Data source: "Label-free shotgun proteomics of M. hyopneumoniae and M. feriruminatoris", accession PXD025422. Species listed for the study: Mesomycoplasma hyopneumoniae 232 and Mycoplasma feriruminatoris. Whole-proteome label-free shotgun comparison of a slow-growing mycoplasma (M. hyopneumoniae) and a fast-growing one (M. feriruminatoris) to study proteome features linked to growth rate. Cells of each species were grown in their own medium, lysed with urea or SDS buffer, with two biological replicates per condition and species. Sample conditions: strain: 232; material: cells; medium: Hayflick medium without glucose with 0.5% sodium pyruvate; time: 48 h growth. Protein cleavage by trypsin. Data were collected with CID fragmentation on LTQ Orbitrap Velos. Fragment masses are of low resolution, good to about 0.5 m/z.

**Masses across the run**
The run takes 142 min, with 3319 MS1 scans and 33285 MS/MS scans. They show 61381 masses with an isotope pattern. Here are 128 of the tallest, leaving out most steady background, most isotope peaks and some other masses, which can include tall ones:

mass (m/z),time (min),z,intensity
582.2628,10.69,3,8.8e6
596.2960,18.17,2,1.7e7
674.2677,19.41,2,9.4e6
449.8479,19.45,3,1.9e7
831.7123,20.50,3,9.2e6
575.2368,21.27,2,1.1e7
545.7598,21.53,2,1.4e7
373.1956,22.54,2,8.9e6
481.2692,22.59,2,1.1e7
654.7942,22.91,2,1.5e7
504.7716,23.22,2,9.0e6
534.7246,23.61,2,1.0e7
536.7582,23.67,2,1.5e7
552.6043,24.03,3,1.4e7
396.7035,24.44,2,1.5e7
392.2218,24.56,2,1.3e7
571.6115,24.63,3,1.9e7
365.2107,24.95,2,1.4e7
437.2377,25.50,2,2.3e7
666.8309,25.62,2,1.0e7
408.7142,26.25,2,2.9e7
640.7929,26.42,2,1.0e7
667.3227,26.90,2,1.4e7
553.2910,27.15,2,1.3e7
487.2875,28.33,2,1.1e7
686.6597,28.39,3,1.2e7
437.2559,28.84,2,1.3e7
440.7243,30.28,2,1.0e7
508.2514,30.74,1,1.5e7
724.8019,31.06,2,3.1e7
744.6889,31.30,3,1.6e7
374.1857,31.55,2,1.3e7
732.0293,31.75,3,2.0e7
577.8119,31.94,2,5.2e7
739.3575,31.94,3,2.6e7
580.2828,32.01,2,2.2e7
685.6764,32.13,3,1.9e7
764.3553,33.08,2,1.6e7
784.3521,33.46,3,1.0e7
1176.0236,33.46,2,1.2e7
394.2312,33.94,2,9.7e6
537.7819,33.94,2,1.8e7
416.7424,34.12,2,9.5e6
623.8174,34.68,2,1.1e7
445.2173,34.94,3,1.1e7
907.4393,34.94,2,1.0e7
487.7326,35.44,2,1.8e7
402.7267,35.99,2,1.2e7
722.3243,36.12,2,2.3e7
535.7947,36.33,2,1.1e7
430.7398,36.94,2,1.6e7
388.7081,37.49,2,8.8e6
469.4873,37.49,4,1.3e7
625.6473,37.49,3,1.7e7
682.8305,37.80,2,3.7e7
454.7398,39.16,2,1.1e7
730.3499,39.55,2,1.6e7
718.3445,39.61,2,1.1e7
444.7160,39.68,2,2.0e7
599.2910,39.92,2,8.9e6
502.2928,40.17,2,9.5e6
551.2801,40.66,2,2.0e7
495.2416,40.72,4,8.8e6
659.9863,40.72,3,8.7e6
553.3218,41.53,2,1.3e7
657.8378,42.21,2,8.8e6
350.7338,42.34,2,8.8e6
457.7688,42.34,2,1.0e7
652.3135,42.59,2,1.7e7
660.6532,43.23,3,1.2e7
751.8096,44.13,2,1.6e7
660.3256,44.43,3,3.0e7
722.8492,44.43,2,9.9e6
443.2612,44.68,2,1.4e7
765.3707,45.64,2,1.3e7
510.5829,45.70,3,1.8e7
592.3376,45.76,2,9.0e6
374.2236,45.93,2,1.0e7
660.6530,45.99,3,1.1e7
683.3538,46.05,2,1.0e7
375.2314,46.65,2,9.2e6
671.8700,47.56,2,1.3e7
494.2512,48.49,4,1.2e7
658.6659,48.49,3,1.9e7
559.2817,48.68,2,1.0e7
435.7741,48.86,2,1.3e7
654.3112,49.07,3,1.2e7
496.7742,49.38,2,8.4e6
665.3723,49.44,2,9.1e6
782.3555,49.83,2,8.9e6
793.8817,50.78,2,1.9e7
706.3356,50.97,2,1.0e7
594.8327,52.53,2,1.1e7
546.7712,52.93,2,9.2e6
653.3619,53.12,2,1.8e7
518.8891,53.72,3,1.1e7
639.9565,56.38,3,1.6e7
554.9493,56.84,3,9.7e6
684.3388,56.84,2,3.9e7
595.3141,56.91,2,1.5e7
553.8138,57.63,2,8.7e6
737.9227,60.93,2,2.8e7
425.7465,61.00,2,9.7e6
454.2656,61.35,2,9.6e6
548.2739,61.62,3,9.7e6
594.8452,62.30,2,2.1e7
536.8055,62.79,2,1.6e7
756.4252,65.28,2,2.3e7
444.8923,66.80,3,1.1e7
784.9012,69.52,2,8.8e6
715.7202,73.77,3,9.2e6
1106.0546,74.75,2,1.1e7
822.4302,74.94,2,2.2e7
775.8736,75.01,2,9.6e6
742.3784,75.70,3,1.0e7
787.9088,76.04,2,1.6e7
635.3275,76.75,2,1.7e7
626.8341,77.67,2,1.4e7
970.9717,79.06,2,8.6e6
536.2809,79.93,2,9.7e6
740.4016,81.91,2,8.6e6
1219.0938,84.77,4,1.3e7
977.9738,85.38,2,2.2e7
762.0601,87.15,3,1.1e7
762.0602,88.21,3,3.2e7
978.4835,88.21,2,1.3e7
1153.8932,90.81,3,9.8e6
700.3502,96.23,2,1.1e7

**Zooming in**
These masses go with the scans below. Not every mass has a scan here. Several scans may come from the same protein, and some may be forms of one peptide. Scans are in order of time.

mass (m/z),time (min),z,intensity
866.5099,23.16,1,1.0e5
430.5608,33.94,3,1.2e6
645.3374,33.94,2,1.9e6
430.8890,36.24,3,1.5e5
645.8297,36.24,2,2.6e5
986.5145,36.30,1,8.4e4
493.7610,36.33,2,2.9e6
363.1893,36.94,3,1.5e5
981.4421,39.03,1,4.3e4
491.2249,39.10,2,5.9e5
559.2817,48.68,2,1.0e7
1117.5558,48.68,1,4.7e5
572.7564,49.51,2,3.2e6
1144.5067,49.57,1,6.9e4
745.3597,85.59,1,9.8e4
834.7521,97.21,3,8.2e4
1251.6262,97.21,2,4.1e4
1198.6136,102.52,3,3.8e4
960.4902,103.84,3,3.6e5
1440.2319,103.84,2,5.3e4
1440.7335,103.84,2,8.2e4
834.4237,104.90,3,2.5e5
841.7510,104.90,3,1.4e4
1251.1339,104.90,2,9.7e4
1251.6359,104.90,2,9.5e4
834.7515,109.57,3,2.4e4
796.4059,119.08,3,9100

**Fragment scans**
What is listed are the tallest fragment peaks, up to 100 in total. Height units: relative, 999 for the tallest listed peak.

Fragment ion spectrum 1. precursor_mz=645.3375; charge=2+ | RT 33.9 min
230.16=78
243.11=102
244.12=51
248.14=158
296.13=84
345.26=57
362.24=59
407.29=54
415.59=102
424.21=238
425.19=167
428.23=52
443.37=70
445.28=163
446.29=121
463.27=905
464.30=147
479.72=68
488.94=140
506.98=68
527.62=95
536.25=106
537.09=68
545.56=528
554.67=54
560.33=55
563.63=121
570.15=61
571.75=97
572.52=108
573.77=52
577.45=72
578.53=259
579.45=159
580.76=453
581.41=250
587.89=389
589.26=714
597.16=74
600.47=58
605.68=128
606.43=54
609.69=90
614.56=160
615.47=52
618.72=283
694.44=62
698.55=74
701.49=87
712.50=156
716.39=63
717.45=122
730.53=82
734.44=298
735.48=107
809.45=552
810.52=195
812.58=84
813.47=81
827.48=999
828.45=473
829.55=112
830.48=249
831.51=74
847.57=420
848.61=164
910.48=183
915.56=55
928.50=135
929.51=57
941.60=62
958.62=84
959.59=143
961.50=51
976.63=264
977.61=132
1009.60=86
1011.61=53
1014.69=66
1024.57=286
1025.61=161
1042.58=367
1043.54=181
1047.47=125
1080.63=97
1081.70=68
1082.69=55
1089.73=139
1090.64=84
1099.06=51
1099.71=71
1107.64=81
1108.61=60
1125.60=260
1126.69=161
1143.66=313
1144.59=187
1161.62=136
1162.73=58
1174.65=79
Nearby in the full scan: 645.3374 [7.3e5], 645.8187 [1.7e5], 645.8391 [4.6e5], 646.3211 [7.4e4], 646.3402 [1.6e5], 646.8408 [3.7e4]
Assigned peaks: y2 +TK at 248.14; y3 +N at 362.24; y4 +T at 463.27; y6 +RD at 734.44; y7 +L at 847.57; y8 +E at 976.63; y8++ at 488.94; y9 +L at 1089.73; y9++ at 545.56; y10++ +A at 580.76; b4 at 443.37; b6 +LR at 712.50; b7 +D at 827.48; b8 +T at 928.50; b9 +N at 1042.58; b10 +T at 1143.66; y2-H2O at 230.16; y3-NH3 at 345.26; y4-H2O at 445.28; y5-H2O at 560.33; y6-H2O at 716.39; y6-NH3 at 717.45; y7-NH3 at 830.48; y8-NH3 at 959.59; b6-H2O at 694.44; b7-H2O at 809.45; b8-H2O at 910.48; b9-H2O at 1024.57; b10-H2O at 1125.60; a9 at 1014.69; y4 isotope at 464.30; y6 isotope at 735.48; b7 isotope at 828.45; y7-NH3 isotope at 831.51; y7 isotope at 848.61; b8 isotope at 929.51; y8 isotope at 977.61; b9 isotope at 1043.54; y9 isotope at 1090.64; b10-H2O isotope at 1126.69; b10 isotope at 1144.59
Plausible peptides:
1) EALELRDTNTK: confident
Source protein: Enolase (eno, Q601S2, Mesomycoplasma hyopneumoniae)

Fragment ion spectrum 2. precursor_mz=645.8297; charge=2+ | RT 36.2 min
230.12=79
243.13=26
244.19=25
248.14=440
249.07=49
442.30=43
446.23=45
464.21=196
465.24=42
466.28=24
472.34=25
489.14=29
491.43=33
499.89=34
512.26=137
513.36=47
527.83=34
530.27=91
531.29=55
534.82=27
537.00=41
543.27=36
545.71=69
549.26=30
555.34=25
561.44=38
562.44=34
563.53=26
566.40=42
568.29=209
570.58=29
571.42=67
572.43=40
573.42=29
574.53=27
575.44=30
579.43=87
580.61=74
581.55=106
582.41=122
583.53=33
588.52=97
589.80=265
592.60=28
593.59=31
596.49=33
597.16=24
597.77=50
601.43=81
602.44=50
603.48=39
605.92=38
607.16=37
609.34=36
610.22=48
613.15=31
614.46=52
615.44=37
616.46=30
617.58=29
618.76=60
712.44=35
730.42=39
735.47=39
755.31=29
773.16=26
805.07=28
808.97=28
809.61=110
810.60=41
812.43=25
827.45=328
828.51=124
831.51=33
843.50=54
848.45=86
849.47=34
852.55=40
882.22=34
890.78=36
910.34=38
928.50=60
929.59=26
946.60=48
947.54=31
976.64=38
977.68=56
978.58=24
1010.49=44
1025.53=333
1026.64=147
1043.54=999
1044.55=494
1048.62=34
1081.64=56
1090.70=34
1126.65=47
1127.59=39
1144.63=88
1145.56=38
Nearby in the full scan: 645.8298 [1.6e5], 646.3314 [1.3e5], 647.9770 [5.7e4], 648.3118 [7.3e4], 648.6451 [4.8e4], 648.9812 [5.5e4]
Relative to scan 1, this peptide measures about 0.98 Da heavier. Recurring here: scan 1's b6, b7, b8 and y2.
Assigned peaks: y2 +TK at 248.14; y4 +TN(deam) at 464.21; y5 +D at 579.43; y6 +R at 735.47; y7 +L at 848.45; y10++ +ALE at 581.55; b6 at 712.44; b7 +D at 827.45; b8 +T at 928.50; b9 +N(deam) at 1043.54; y4-H2O at 446.23; b9-H2O at 1025.53; b10-H2O at 1126.65; b10 or y10-NH3 at 1144.63; y4 isotope at 465.24; b7 isotope at 828.51; y7 isotope at 849.47; b8 isotope at 929.59; b9-H2O isotope at 1026.64; b9 isotope at 1044.55
Plausible peptides:
1) EALELRDTN(deam)TK: confident
Source protein: Enolase (eno, Q601S2, Mesomycoplasma hyopneumoniae)

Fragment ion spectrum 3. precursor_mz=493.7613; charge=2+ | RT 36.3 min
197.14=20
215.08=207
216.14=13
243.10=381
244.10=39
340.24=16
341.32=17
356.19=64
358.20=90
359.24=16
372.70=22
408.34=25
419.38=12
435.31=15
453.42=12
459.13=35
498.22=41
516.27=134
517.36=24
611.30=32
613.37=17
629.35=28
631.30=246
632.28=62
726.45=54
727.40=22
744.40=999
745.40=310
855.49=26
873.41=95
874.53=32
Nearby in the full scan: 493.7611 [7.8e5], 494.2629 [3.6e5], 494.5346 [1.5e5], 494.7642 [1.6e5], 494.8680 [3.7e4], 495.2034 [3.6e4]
Assigned peaks: y3 +PNK at 358.20; y4 +T at 459.13; y5 +G at 516.27; y6 +D at 631.30; y7 +L at 744.40; y7++ at 372.70; y8 +E at 873.41; b2 +IE at 243.10; b3 +L at 356.19; b6 +DGT at 629.35; y3-H2O at 340.24; y5-H2O at 498.22; y8-H2O at 855.49; b6-H2O at 611.30; a2 at 215.08; y3 isotope at 359.24; y5 isotope at 517.36; y6 isotope at 632.28; y7 isotope at 745.40; y8 isotope at 874.53
Plausible peptides:
1) IELDGTPNK: confident
Source protein: Enolase (eno, Q601S2, Mesomycoplasma hyopneumoniae)

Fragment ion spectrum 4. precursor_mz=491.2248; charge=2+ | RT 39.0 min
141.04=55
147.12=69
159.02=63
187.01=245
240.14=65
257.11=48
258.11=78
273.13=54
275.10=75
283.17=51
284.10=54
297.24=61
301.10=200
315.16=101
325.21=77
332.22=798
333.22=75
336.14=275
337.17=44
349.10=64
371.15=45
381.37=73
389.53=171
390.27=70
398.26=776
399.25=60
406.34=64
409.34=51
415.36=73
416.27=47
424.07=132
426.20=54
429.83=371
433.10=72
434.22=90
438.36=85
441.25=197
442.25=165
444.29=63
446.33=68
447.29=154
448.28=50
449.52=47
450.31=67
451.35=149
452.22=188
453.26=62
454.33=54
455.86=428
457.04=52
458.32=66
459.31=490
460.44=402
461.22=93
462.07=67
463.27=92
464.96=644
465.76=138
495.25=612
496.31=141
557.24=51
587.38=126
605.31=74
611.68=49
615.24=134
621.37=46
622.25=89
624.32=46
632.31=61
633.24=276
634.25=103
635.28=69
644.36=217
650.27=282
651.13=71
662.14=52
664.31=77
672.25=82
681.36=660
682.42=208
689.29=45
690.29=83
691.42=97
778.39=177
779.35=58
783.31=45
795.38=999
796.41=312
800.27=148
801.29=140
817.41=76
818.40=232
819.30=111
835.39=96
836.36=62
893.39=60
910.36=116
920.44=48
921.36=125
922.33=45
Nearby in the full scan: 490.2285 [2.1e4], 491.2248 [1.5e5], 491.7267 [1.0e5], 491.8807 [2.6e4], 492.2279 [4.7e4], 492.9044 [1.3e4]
Assigned peaks: y1 +K at 147.12; y2 +Q at 275.10; y3 +G at 332.22; y4 +Y at 495.25; y5 +W at 681.36; y6 +N at 795.38; y6++ at 398.26; y7 +D at 910.36; y7++ at 455.86; b2 +AD at 187.01; b3 +N at 301.10; b5 +WY at 650.27; b7 +GQ at 835.39; y2-H2O at 257.11; y2-NH3 at 258.11; y3-NH3 at 315.16; y5-NH3 at 664.31; y6-NH3 at 778.39; y7-NH3 at 893.39; b3-H2O at 283.17; b3-NH3 at 284.10; b5-H2O at 632.31; b5-NH3 at 633.24; b6-H2O at 689.29; b6-NH3 at 690.29; b7-H2O at 817.41; b7-NH3 at 818.40; a3 at 273.13; a5 at 622.25; y4 isotope at 496.31; b5-NH3 isotope at 634.25; b5 isotope at 651.13; y5 isotope at 682.42; y6-NH3 isotope at 779.35; y6 isotope at 796.41; b7-NH3 isotope at 819.30; b7 isotope at 836.36
Plausible peptides:
1) ADNWYGQK: confident
Source protein: Enolase (eno, Q601S2, Mesomycoplasma hyopneumoniae)

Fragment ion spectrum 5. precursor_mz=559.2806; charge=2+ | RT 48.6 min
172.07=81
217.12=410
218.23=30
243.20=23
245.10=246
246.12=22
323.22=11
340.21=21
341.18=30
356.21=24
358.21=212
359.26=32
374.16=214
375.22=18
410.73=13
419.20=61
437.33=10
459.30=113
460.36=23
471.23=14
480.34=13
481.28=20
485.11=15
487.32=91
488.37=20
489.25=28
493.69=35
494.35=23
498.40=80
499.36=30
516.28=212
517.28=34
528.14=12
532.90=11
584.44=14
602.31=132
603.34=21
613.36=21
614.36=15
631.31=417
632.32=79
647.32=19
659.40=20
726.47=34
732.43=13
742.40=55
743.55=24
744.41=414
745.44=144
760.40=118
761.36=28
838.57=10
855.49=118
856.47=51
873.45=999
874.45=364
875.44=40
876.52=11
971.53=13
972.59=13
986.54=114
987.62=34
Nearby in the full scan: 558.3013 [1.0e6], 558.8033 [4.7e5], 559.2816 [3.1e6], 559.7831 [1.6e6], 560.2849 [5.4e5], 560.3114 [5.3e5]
Relative to scan 3, the neutral mass is about 131.04 Da heavier. Recurring here: that scan's y3, y4, y5, y6, y7 and y8. Shifted by that mass: scan 3's b2 to 374.16 (b3 here), b3 to 487.32 (b4 here), b6 to 760.40 (b7 here).
Assigned peaks: y3 +PNK at 358.21; y4 +T at 459.30; y5 +G at 516.28; y6 +D at 631.31; y7 +L at 744.41; y8 +E at 873.45; y9 +I at 986.54; y9++ at 493.69; b2 +MI at 245.10; b3 +E at 374.16; b4 +L at 487.32; b5 +D at 602.31; b6 +G at 659.40; b7 +T at 760.40; y2-H2O at 243.20; y3-H2O at 340.21; y3-NH3 at 341.18; y5-H2O at 498.40; y6-H2O at 613.36; y7-H2O at 726.47; y8-H2O at 855.49; b3-H2O at 356.21; b7-H2O at 742.40; a2 at 217.12; y3 isotope at 359.26; b3 isotope at 375.22; y4 isotope at 460.36; b4 isotope at 488.37; y5 isotope at 517.28; b5 isotope at 603.34; y6 isotope at 632.32; b7-H2O isotope at 743.55; y7 isotope at 745.44; b7 isotope at 761.36; y8 isotope at 874.45; y9 isotope at 987.62
Plausible peptides:
1) MIELDGTPNK: confident
Source protein: Enolase (eno, Q601S2, Mesomycoplasma hyopneumoniae)

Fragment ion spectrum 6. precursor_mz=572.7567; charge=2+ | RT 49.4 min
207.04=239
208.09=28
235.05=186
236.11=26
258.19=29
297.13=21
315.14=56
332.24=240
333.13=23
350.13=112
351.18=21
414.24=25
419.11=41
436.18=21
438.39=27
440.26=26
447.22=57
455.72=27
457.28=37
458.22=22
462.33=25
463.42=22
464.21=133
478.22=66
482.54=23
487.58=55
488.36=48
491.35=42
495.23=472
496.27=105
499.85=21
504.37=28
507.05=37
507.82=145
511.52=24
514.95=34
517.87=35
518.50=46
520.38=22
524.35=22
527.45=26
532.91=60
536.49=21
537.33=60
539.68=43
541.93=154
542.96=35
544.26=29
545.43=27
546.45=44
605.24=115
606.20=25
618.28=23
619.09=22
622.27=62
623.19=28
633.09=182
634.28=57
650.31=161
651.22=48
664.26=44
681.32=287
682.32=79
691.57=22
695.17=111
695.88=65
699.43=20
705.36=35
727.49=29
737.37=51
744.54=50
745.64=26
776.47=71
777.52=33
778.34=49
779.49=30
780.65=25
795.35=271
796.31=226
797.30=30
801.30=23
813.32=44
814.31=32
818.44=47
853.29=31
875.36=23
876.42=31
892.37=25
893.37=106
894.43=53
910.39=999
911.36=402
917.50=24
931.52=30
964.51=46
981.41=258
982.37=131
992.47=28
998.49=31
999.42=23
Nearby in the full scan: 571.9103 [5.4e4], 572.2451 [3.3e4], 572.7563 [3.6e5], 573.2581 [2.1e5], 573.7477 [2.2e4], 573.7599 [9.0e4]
Against scan 4, the neutral mass is about 163.06 Da heavier. The peaks in common include scan 4's y3, y4, y5, y6 and y7. Shifted by that mass: scan 4's b2 to 350.13 (b3 here), b3 to 464.21 (b4 here), b5 to 813.32 (b6 here), b7 to 998.49 (b8 here).
Assigned peaks: y3 +GQK at 332.24; y4 +Y at 495.23; y5 +W at 681.32; y6 +N at 795.35; y7 +D at 910.39; y8 +A at 981.41; b2 +YA at 235.05; b3 +D at 350.13; b4 +N at 464.21; b5 +W at 650.31; b6 +Y at 813.32; b8 +GQ at 998.49; y3-NH3 at 315.14; y4-NH3 at 478.22; y5-NH3 at 664.26; y6-NH3 at 778.34; y7-H2O at 892.37; y7-NH3 at 893.37; b7-NH3 at 853.29; a2 at 207.04; b3 isotope at 351.18; y4 isotope at 496.27; b5 isotope at 651.22; y5 isotope at 682.32; y6-NH3 isotope at 779.49; y7-NH3 isotope at 894.43; y7 isotope at 911.36; y8 isotope at 982.37; b8 isotope at 999.42
Plausible peptides:
1) YADNWYGQK: confident
Source protein: Enolase (eno, Q601S2, Mesomycoplasma hyopneumoniae)

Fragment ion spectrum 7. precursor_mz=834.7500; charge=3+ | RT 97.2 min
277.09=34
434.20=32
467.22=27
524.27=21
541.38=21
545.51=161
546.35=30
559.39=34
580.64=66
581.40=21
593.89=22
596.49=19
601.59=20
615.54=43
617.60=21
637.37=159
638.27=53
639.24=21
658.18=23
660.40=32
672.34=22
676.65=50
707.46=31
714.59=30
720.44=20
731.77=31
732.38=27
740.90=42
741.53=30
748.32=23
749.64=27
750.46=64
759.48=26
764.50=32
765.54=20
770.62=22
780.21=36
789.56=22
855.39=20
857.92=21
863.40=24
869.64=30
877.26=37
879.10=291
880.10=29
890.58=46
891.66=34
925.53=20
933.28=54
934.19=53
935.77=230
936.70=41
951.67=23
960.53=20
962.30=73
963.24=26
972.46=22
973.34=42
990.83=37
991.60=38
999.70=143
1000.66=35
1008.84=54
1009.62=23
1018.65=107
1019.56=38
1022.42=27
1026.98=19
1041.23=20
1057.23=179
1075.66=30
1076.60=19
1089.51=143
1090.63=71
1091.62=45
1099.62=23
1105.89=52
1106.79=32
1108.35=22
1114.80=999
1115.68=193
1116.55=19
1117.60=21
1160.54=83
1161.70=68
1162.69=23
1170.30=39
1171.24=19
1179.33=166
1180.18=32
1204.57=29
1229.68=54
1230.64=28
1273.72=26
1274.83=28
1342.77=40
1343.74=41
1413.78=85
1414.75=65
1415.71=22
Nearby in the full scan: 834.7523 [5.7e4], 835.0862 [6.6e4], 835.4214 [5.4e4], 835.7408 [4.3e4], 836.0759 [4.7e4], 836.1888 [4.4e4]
Assigned peaks: y3 +C(cam)C(cam)K at 467.22; y5 +GL at 637.37; y6 +I at 750.46; y9++ +PEI at 545.51; y10 +A at 1160.54; y11 +I at 1273.72; b6 at 559.39; b11 at 1116.55; b12 +I at 1229.68; b13 +I at 1342.77; b14 +A at 1413.78; b14++ at 707.46; b20++ at 1018.65; y6-H2O at 732.38; b6-H2O at 541.38; y9 or b21-H2O++ at 1089.51; y5 isotope at 638.27; y10 isotope at 1161.70; b12 isotope at 1230.64; b13 isotope at 1343.74; b14 isotope at 1414.75
Plausible peptides:
1) GVMTAVDNVNN(deam)IIAPEIIGLC(cam)C(cam)K: tentative
2) GVMTAVDNVN(deam)NIIAPEIIGLC(cam)C(cam)K: tentative
3) GVMTAVDN(deam)VNNIIAPEIIGLC(cam)C(cam)K: doubtful
Source protein: Enolase (eno, Q601S2, Mesomycoplasma hyopneumoniae)

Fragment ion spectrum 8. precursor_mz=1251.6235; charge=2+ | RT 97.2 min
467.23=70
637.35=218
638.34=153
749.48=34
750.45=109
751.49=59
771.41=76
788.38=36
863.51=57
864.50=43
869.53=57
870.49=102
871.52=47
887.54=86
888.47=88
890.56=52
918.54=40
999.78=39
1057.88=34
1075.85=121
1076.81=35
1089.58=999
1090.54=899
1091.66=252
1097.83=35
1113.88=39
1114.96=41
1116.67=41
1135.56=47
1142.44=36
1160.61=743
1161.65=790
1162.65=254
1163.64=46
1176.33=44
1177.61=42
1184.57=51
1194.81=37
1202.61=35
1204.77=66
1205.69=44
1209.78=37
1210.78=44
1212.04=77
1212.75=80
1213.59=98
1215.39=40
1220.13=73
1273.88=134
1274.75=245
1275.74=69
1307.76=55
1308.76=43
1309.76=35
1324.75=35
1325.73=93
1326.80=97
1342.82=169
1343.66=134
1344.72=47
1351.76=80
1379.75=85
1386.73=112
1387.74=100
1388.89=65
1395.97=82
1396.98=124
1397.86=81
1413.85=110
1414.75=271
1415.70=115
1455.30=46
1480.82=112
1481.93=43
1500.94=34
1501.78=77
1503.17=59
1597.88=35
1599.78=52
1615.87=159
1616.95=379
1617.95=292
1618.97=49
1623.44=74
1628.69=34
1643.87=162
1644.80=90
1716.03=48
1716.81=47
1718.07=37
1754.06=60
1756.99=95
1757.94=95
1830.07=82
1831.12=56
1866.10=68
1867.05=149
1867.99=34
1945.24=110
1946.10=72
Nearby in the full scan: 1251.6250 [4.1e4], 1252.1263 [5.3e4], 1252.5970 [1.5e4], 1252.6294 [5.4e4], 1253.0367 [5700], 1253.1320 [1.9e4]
Assigned peaks: y3 +C(cam)C(cam)K at 467.23; y5 +GL at 637.35; y6 +I at 750.45; y7 +I at 863.51; y9 +PE at 1089.58; y10 +A at 1160.61; y11 +I at 1273.88; y12 +I at 1386.73; y13 +N(deam) at 1501.78; y14 +N at 1615.87; b8 at 788.38; b9 +V at 887.54; b11 +NN(deam) at 1116.67; b13 +II at 1342.82; b14 +A at 1413.85; b18 at 1866.10; y14-H2O at 1597.88; b8-NH3 at 771.41; b9-H2O at 869.53; b9-NH3 at 870.49; b12-NH3 at 1212.75; b13-H2O at 1324.75; b13-NH3 at 1325.73; b9-NH3 isotope at 871.52; b13-NH3 isotope at 1326.80; b13 isotope at 1343.66; y12 isotope at 1387.74
Plausible peptides:
1) GVMTAVDNVNN(deam)IIAPEIIGLC(cam)C(cam)K: fairly confident
2) GVMTAVDNVN(deam)NIIAPEIIGLC(cam)C(cam)K: doubtful
Source protein: Enolase (eno, Q601S2, Mesomycoplasma hyopneumoniae)

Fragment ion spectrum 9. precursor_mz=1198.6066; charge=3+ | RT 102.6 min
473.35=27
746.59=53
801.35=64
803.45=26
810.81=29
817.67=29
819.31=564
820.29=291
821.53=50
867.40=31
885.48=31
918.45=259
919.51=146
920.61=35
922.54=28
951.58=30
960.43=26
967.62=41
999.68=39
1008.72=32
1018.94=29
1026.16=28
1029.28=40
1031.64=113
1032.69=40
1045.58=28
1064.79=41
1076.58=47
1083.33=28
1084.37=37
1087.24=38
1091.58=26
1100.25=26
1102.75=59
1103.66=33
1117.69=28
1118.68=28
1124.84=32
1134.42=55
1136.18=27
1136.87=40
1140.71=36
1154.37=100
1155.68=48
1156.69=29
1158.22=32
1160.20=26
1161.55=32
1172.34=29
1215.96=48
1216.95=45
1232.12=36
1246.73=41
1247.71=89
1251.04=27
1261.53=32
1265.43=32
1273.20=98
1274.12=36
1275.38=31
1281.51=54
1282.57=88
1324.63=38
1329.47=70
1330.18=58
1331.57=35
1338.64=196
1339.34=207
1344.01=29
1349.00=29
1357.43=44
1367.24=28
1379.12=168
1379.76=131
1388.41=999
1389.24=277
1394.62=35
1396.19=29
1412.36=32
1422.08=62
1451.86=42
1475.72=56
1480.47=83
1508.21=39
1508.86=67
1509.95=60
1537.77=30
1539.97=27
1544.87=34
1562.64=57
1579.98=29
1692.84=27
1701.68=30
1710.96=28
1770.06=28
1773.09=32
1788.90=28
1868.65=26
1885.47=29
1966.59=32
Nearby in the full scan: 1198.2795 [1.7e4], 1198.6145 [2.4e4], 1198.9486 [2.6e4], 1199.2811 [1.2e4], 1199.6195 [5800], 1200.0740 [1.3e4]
Assigned peaks: no ion series assigned
Plausible peptides: unidentified

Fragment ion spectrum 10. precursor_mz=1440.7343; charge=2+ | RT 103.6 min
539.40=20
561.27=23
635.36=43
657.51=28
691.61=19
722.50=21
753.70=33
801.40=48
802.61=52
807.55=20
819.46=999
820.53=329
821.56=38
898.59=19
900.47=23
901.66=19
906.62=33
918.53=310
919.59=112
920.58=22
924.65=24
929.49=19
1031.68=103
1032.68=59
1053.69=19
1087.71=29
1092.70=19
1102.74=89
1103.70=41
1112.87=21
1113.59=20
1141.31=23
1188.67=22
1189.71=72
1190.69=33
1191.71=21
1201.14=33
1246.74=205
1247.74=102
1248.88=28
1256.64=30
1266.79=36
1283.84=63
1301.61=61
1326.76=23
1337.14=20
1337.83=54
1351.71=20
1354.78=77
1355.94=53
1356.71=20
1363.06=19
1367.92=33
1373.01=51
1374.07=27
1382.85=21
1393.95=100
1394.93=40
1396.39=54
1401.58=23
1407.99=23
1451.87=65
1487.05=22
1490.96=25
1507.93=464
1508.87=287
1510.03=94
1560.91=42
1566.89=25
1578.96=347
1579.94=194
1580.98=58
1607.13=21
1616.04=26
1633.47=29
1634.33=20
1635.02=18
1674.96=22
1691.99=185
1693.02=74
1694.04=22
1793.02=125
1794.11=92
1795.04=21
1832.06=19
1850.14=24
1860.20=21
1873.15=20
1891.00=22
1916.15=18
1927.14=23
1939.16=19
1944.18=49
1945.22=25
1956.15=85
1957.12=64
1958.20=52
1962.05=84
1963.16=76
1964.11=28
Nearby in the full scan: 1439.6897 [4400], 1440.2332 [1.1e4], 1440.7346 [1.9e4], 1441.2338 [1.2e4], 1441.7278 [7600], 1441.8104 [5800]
Assigned peaks: y7 at 635.36; y8 +S at 722.50; y9 +P at 819.46; y10 +V at 918.53; y11 +I at 1031.68; y12 +A at 1102.74; y13 +S at 1189.71; y14 +G at 1246.74; y15 +F at 1393.95; y17 +GG at 1507.93; y18 +A at 1578.96; y19 +L at 1691.99; y20 +T at 1793.02; y21 +Y at 1956.15; b9 at 924.65; b10 +Y at 1087.71; b11 +T at 1188.67; b20 at 1962.05; y9-H2O at 801.40; y10-H2O at 900.47; y18-H2O at 1560.91; y19-NH3 at 1674.96; b8-H2O at 807.55; b9-H2O at 906.62; b12-H2O at 1283.84; b20-H2O at 1944.18; y9 isotope at 820.53; y10 isotope at 919.59; y11 isotope at 1032.68; y12 isotope at 1103.70; y13 isotope at 1190.69; y14 isotope at 1247.74; y15 isotope at 1394.93; y17 isotope at 1508.87; y18 isotope at 1579.94; y19 isotope at 1693.02; y20 isotope at 1794.11; y21 isotope at 1957.12; b20 isotope at 1963.16
Plausible peptides:
1) GNPTIQVDVYTLAGGFGSAIVPSGASTGSR via the M+1 peak: confident
Source protein: Enolase (eno, Q601S2, Mesomycoplasma hyopneumoniae)

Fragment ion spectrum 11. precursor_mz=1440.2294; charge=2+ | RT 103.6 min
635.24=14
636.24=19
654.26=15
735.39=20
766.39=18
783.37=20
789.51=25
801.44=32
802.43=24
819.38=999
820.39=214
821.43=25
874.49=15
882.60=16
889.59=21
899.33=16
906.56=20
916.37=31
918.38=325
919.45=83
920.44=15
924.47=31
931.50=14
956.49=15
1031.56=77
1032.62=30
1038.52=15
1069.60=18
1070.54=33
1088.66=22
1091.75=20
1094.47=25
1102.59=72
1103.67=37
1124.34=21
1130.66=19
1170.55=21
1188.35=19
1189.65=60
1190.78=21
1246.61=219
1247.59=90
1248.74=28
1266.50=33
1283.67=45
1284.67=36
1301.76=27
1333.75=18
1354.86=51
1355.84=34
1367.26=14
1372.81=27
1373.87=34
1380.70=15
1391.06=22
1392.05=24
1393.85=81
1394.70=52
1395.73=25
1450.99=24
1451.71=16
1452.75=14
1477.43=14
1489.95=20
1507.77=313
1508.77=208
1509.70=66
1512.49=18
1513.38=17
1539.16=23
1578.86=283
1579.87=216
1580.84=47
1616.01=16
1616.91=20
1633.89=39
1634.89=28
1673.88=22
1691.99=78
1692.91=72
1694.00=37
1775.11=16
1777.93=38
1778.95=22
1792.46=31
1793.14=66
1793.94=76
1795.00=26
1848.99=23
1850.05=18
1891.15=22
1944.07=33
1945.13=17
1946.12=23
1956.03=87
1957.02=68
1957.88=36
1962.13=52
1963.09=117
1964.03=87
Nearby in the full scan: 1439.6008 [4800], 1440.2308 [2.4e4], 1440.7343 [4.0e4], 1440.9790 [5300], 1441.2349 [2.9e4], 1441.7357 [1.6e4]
Assigned peaks: y9 at 819.38; y10 +V at 918.38; y11 +I at 1031.56; y12 +A at 1102.59; y13 +S at 1189.65; y14 +G at 1246.61; y15 +F at 1393.85; y17 +GG at 1507.77; y18 +A at 1578.86; y19 +L at 1691.99; y21 +YT at 1956.03; b9 at 924.47; b12 +YTL at 1301.76; b13 +A at 1372.81; b16 +GGF at 1633.89; b18 +GS at 1777.93; b19 +A at 1848.99; b20 +I at 1962.13; y9-H2O at 801.44; b10-H2O at 1069.60; b10-NH3 at 1070.54; b11-H2O at 1170.55; b12-H2O at 1283.67; b16-NH3 at 1616.91; b20-H2O at 1944.07; y9 isotope at 820.39; y10 isotope at 919.45; y11 isotope at 1032.62; y12 isotope at 1103.67; y13 isotope at 1190.78; y14 isotope at 1247.59; y15 isotope at 1394.70; y17 isotope at 1508.77; y18 isotope at 1579.87; b16 isotope at 1634.89; y19 isotope at 1692.91; b18 isotope at 1778.95; b19 isotope at 1850.05; b20-H2O isotope at 1945.13; y21 isotope at 1957.02
Plausible peptides:
1) GNPTIQVDVYTLAGGFGSAIVPSGASTGSR: confident
Source protein: Enolase (eno, Q601S2, Mesomycoplasma hyopneumoniae)

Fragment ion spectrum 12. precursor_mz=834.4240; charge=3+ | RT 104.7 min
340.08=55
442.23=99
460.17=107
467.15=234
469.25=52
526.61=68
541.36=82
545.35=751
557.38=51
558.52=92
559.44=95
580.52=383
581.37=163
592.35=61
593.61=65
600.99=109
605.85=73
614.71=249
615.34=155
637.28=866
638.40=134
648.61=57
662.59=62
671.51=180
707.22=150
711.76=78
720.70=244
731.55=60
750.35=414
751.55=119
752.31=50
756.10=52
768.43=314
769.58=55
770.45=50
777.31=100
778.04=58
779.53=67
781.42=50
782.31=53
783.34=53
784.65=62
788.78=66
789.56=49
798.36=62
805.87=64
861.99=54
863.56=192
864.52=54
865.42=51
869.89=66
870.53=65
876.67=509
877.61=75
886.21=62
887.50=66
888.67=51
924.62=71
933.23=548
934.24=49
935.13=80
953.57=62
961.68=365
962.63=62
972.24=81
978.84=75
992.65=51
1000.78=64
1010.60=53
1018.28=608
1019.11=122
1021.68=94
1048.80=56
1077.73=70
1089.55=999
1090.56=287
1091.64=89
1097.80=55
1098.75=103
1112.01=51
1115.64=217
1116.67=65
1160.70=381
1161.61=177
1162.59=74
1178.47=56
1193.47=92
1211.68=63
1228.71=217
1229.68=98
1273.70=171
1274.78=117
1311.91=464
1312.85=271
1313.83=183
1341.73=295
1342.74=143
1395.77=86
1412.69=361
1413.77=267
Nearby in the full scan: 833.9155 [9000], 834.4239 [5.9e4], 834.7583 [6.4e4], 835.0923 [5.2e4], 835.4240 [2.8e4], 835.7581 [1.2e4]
Against scan 8, this peptide measures about 0.98 Da lighter. Recurring here: that scan's b9, y3, y5, y6, y7, y9, y10 and y11.
Assigned peaks: y3 +C(cam)C(cam)K at 467.15; y4 +L at 580.52; y5 +G at 637.28; y6 +I at 750.35; y7 +I at 863.56; y8 +E at 992.65; y9 +P at 1089.55; y9++ at 545.35; y10 +A at 1160.70; y11 +I at 1273.70; y17++ at 972.24; y18++ +V at 1021.68; b5 at 460.17; b6 +V at 559.44; b9 +DNV at 887.50; b11 +NN at 1115.64; b11++ at 558.52; b12 +I at 1228.71; b12++ at 614.71; b13 +I at 1341.73; b13++ at 671.51; b14 +A at 1412.69; b14++ at 707.22; b17++ +PEI at 876.67; b18++ +I at 933.23; b19++ +G at 961.68; b20++ +L at 1018.28; b5-H2O at 442.23; b6-H2O at 541.36; b9-NH3 at 870.53; y4 isotope at 581.37; y5 isotope at 638.40; y7 isotope at 864.52; y9 isotope at 1090.56; b11 isotope at 1116.67; y10 isotope at 1161.61; b12 isotope at 1229.68; y11 isotope at 1274.78; b13 isotope at 1342.74; b14 isotope at 1413.77
Plausible peptides:
1) GVMTAVDNVNNIIAPEIIGLC(cam)C(cam)K: confident
Source protein: Enolase (eno, Q601S2, Mesomycoplasma hyopneumoniae)

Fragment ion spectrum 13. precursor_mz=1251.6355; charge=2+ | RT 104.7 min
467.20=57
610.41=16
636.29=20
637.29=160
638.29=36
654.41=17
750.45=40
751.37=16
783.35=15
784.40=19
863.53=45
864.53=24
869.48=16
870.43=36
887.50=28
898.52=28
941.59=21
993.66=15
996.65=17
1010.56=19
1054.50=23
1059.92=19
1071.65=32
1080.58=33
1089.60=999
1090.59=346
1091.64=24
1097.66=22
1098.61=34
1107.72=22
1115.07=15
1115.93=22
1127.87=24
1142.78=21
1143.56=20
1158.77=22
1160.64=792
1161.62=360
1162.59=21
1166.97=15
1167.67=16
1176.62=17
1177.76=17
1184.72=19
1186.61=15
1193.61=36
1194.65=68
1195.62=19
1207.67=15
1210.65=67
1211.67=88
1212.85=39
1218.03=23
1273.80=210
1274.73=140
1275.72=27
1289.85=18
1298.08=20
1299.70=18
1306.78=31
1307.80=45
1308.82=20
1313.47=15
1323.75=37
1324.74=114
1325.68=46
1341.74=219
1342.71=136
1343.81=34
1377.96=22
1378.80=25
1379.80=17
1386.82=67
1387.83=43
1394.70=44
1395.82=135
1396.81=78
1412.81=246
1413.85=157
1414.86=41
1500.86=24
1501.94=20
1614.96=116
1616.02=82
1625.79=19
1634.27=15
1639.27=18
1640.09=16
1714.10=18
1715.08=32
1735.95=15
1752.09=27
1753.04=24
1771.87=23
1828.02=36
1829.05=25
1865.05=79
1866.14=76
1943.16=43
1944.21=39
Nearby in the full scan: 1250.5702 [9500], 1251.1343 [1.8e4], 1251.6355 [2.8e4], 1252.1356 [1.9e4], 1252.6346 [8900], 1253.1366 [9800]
Assigned peaks: y3 +C(cam)C(cam)K at 467.20; y5 +GL at 637.29; y6 +I at 750.45; y7 +I at 863.53; y9 +PE at 1089.60; y10 +A at 1160.64; y11 +I at 1273.80; y12 +I at 1386.82; y13 +N at 1500.86; y14 +N at 1614.96; y16 +NV at 1828.02; y17 +D at 1943.16; y20++ +TAV at 1107.72; b9 at 887.50; b13 at 1341.74; b14 +A at 1412.81; b17 +PEI at 1752.09; b18 +I at 1865.05; y9-H2O at 1071.65; b9-NH3 at 870.43; b11-H2O at 1097.66; b12-H2O at 1210.65; b12-NH3 at 1211.67; b13-H2O at 1323.75; b13-NH3 at 1324.74; b14-H2O at 1394.70; b14-NH3 at 1395.82; y5 isotope at 638.29; y6 isotope at 751.37; y7 isotope at 864.53; y9 isotope at 1090.59; y10 isotope at 1161.62; b12-NH3 isotope at 1212.85; y11 isotope at 1274.73; b13-NH3 isotope at 1325.68; b13 isotope at 1342.71; y12 isotope at 1387.83; b14-NH3 isotope at 1396.81; b14 isotope at 1413.85; y13 isotope at 1501.94; y14 isotope at 1616.02; b17 isotope at 1753.04; y16 isotope at 1829.05; b18 isotope at 1866.14; y17 isotope at 1944.21
Plausible peptides:
1) GVMTAVDNVNNIIAPEIIGLC(cam)C(cam)K via the M+1 peak: confident
Source protein: Enolase (eno, Q601S2, Mesomycoplasma hyopneumoniae)

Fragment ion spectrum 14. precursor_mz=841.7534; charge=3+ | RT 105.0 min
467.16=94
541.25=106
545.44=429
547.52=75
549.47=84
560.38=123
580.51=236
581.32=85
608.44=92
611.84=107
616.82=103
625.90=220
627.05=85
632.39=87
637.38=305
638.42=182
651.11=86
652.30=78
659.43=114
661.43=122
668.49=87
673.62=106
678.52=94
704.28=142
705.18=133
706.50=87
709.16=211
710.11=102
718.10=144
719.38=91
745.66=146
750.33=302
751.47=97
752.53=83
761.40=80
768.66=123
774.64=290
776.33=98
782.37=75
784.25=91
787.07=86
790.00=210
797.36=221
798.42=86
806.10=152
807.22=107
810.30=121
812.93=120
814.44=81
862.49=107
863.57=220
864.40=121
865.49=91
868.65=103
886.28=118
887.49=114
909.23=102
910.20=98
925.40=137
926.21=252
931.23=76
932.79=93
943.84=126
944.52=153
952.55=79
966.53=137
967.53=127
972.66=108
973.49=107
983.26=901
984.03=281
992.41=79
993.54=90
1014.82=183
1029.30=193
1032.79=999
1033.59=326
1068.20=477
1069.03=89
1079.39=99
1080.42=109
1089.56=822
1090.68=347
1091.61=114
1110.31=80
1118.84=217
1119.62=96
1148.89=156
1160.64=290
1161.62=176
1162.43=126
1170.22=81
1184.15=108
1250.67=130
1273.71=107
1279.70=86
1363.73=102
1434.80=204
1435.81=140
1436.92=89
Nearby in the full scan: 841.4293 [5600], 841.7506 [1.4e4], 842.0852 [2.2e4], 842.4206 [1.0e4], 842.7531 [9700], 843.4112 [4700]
Assigned peaks: no ion series assigned
Plausible peptides: not identified

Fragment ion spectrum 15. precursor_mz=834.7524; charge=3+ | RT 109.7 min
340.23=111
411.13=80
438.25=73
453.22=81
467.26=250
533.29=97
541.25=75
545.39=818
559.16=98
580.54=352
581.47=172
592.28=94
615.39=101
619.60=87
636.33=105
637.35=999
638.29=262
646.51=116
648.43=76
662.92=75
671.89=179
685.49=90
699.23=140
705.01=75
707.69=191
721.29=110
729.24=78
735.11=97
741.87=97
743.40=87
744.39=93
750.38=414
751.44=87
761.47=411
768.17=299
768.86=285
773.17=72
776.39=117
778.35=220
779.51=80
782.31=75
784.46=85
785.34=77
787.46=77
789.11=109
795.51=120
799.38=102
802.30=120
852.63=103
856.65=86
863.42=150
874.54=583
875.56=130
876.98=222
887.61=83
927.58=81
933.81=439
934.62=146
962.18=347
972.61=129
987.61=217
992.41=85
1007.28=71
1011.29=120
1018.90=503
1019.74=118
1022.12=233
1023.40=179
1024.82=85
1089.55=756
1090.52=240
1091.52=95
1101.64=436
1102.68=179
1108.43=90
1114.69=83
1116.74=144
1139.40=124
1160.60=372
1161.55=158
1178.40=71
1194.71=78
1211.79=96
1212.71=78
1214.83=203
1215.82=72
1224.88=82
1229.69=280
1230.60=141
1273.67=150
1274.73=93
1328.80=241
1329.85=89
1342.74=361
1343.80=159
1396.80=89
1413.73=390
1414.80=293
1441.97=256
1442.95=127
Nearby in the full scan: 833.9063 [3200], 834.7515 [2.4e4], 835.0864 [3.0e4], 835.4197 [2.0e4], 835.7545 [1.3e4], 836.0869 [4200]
The same neutral mass as scan 8, in a different charge state, but 12 min later. Shared peaks include scan 8's b14, y3, y5, y6, y7, y9, y10 and y11.
Assigned peaks: y3 +C(cam)C(cam)K at 467.26; y5 +GL at 637.35; y6 +I at 750.38; y7 +I at 863.42; y8 +E at 992.41; y9 +P at 1089.55; y9++ at 545.39; y10 +A at 1160.60; y11 +I at 1273.67; y17++ at 972.61; y18++ +V at 1022.12; y20++ +TA at 1108.43; b9 at 887.61; b12 +NN(deam)I at 1229.69; b12++ at 615.39; b13 +I at 1342.74; b13++ at 671.89; b14 +A at 1413.73; b14++ at 707.69; b17++ +PEI at 876.98; b18++ +I at 933.81; b19++ +G at 962.18; b20++ +L at 1018.90; b6-H2O at 541.25; b13-H2O++ at 662.92; y5 isotope at 638.29; y9 isotope at 1090.52; y10 isotope at 1161.55; b12 isotope at 1230.60; y11 isotope at 1274.73; b13 isotope at 1343.80; b14 isotope at 1414.80
Plausible peptides:
1) GVMTAVDNVNN(deam)IIAPEIIGLC(cam)C(cam)K: tentative
2) GVMTAVDNVN(deam)NIIAPEIIGLC(cam)C(cam)K: doubtful
3) GVMTAVDN(deam)VNNIIAPEIIGLC(cam)C(cam)K: doubtful
Source protein: Enolase (eno, Q601S2, Mesomycoplasma hyopneumoniae)

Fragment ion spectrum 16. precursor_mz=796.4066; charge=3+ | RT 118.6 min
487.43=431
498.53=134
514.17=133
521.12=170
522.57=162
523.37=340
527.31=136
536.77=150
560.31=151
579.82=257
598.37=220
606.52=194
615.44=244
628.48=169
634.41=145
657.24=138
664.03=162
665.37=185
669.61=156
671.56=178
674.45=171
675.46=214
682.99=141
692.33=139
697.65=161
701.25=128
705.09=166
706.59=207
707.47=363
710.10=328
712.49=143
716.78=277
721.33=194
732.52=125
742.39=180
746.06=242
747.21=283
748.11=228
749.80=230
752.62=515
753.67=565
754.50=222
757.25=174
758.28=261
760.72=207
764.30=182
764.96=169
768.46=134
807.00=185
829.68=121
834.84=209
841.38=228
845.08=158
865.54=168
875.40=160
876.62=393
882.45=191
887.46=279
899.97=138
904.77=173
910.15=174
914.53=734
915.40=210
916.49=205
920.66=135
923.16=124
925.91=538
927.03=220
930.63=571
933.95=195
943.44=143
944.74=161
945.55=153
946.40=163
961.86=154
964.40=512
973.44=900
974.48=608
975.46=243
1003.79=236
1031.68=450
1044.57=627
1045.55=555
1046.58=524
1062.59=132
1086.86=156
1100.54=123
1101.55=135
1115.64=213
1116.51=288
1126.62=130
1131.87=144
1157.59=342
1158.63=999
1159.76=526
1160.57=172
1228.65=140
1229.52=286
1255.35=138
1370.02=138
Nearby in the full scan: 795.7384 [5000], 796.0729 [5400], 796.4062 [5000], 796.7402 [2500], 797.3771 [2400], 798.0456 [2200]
Against scan 12, this peptide measures about 114.05 Da lighter. The peaks in common include scan 12's b9, b11, b12, b13++, b17++ and b19++. Moved by the same mass, divided by the ion's charge: that scan's y5 to 523.37, y18++ to 964.40.
Assigned peaks: y5 at 523.37; y18++ at 964.40; b7 at 674.45; b9 +NV at 887.46; b11 +NN at 1115.64; b12 +I at 1228.65; b13++ +I at 671.56; b17++ at 876.62; b19++ +IG at 961.86
Plausible peptides:
1) GVMTAVDNVNNIIAPEIIGLCCK: tentative
Source protein: Enolase (eno, Q601S2, Mesomycoplasma hyopneumoniae), if the peptide is right

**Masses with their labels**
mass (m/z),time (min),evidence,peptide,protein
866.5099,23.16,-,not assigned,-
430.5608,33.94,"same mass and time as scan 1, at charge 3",EALELRDTNTK,eno
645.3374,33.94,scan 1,EALELRDTNTK,eno
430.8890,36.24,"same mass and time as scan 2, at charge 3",EALELRDTN(deam)TK,eno
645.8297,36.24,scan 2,EALELRDTN(deam)TK,eno
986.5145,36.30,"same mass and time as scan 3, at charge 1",IELDGTPNK,eno
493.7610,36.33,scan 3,IELDGTPNK,eno
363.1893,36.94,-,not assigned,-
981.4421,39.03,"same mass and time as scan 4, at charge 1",ADNWYGQK,eno
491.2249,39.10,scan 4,ADNWYGQK,eno
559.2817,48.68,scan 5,MIELDGTPNK,eno
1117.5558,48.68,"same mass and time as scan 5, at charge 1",MIELDGTPNK,eno
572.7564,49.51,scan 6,YADNWYGQK,eno
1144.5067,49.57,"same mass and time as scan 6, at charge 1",YADNWYGQK,eno
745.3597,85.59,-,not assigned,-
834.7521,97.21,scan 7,GVMTAVDNVNN(deam)IIAPEIIGLC(cam)C(cam)K (site uncertain),eno
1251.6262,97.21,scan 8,GVMTAVDNVNN(deam)IIAPEIIGLC(cam)C(cam)K (site uncertain),eno
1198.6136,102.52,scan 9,not assigned,-
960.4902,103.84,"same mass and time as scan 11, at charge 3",GNPTIQVDVYTLAGGFGSAIVPSGASTGSR,eno
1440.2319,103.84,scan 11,GNPTIQVDVYTLAGGFGSAIVPSGASTGSR,eno
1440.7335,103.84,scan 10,GNPTIQVDVYTLAGGFGSAIVPSGASTGSR via the M+1 peak,eno
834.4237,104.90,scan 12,GVMTAVDNVNNIIAPEIIGLC(cam)C(cam)K,eno
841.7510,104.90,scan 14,not assigned,-
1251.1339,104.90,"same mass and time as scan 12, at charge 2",GVMTAVDNVNNIIAPEIIGLC(cam)C(cam)K,eno
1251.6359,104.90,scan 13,GVMTAVDNVNNIIAPEIIGLC(cam)C(cam)K via the M+1 peak,eno
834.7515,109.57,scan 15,GVMTAVDNVNN(deam)IIAPEIIGLC(cam)C(cam)K (site uncertain),eno
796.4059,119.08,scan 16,GVMTAVDNVNNIIAPEIIGLCCK (uncertain),"eno, if the peptide is right"

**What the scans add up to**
- Scans 1, 2, 3, 4, 5, 6, 7, 8, 10, 11, 12, 13 and 15: 7 peptides of Enolase (eno, Q601S2, Mesomycoplasma hyopneumoniae). These scans cover residues 17-89 and 98-107 of its 452 residues. Scan 16 may belong here too.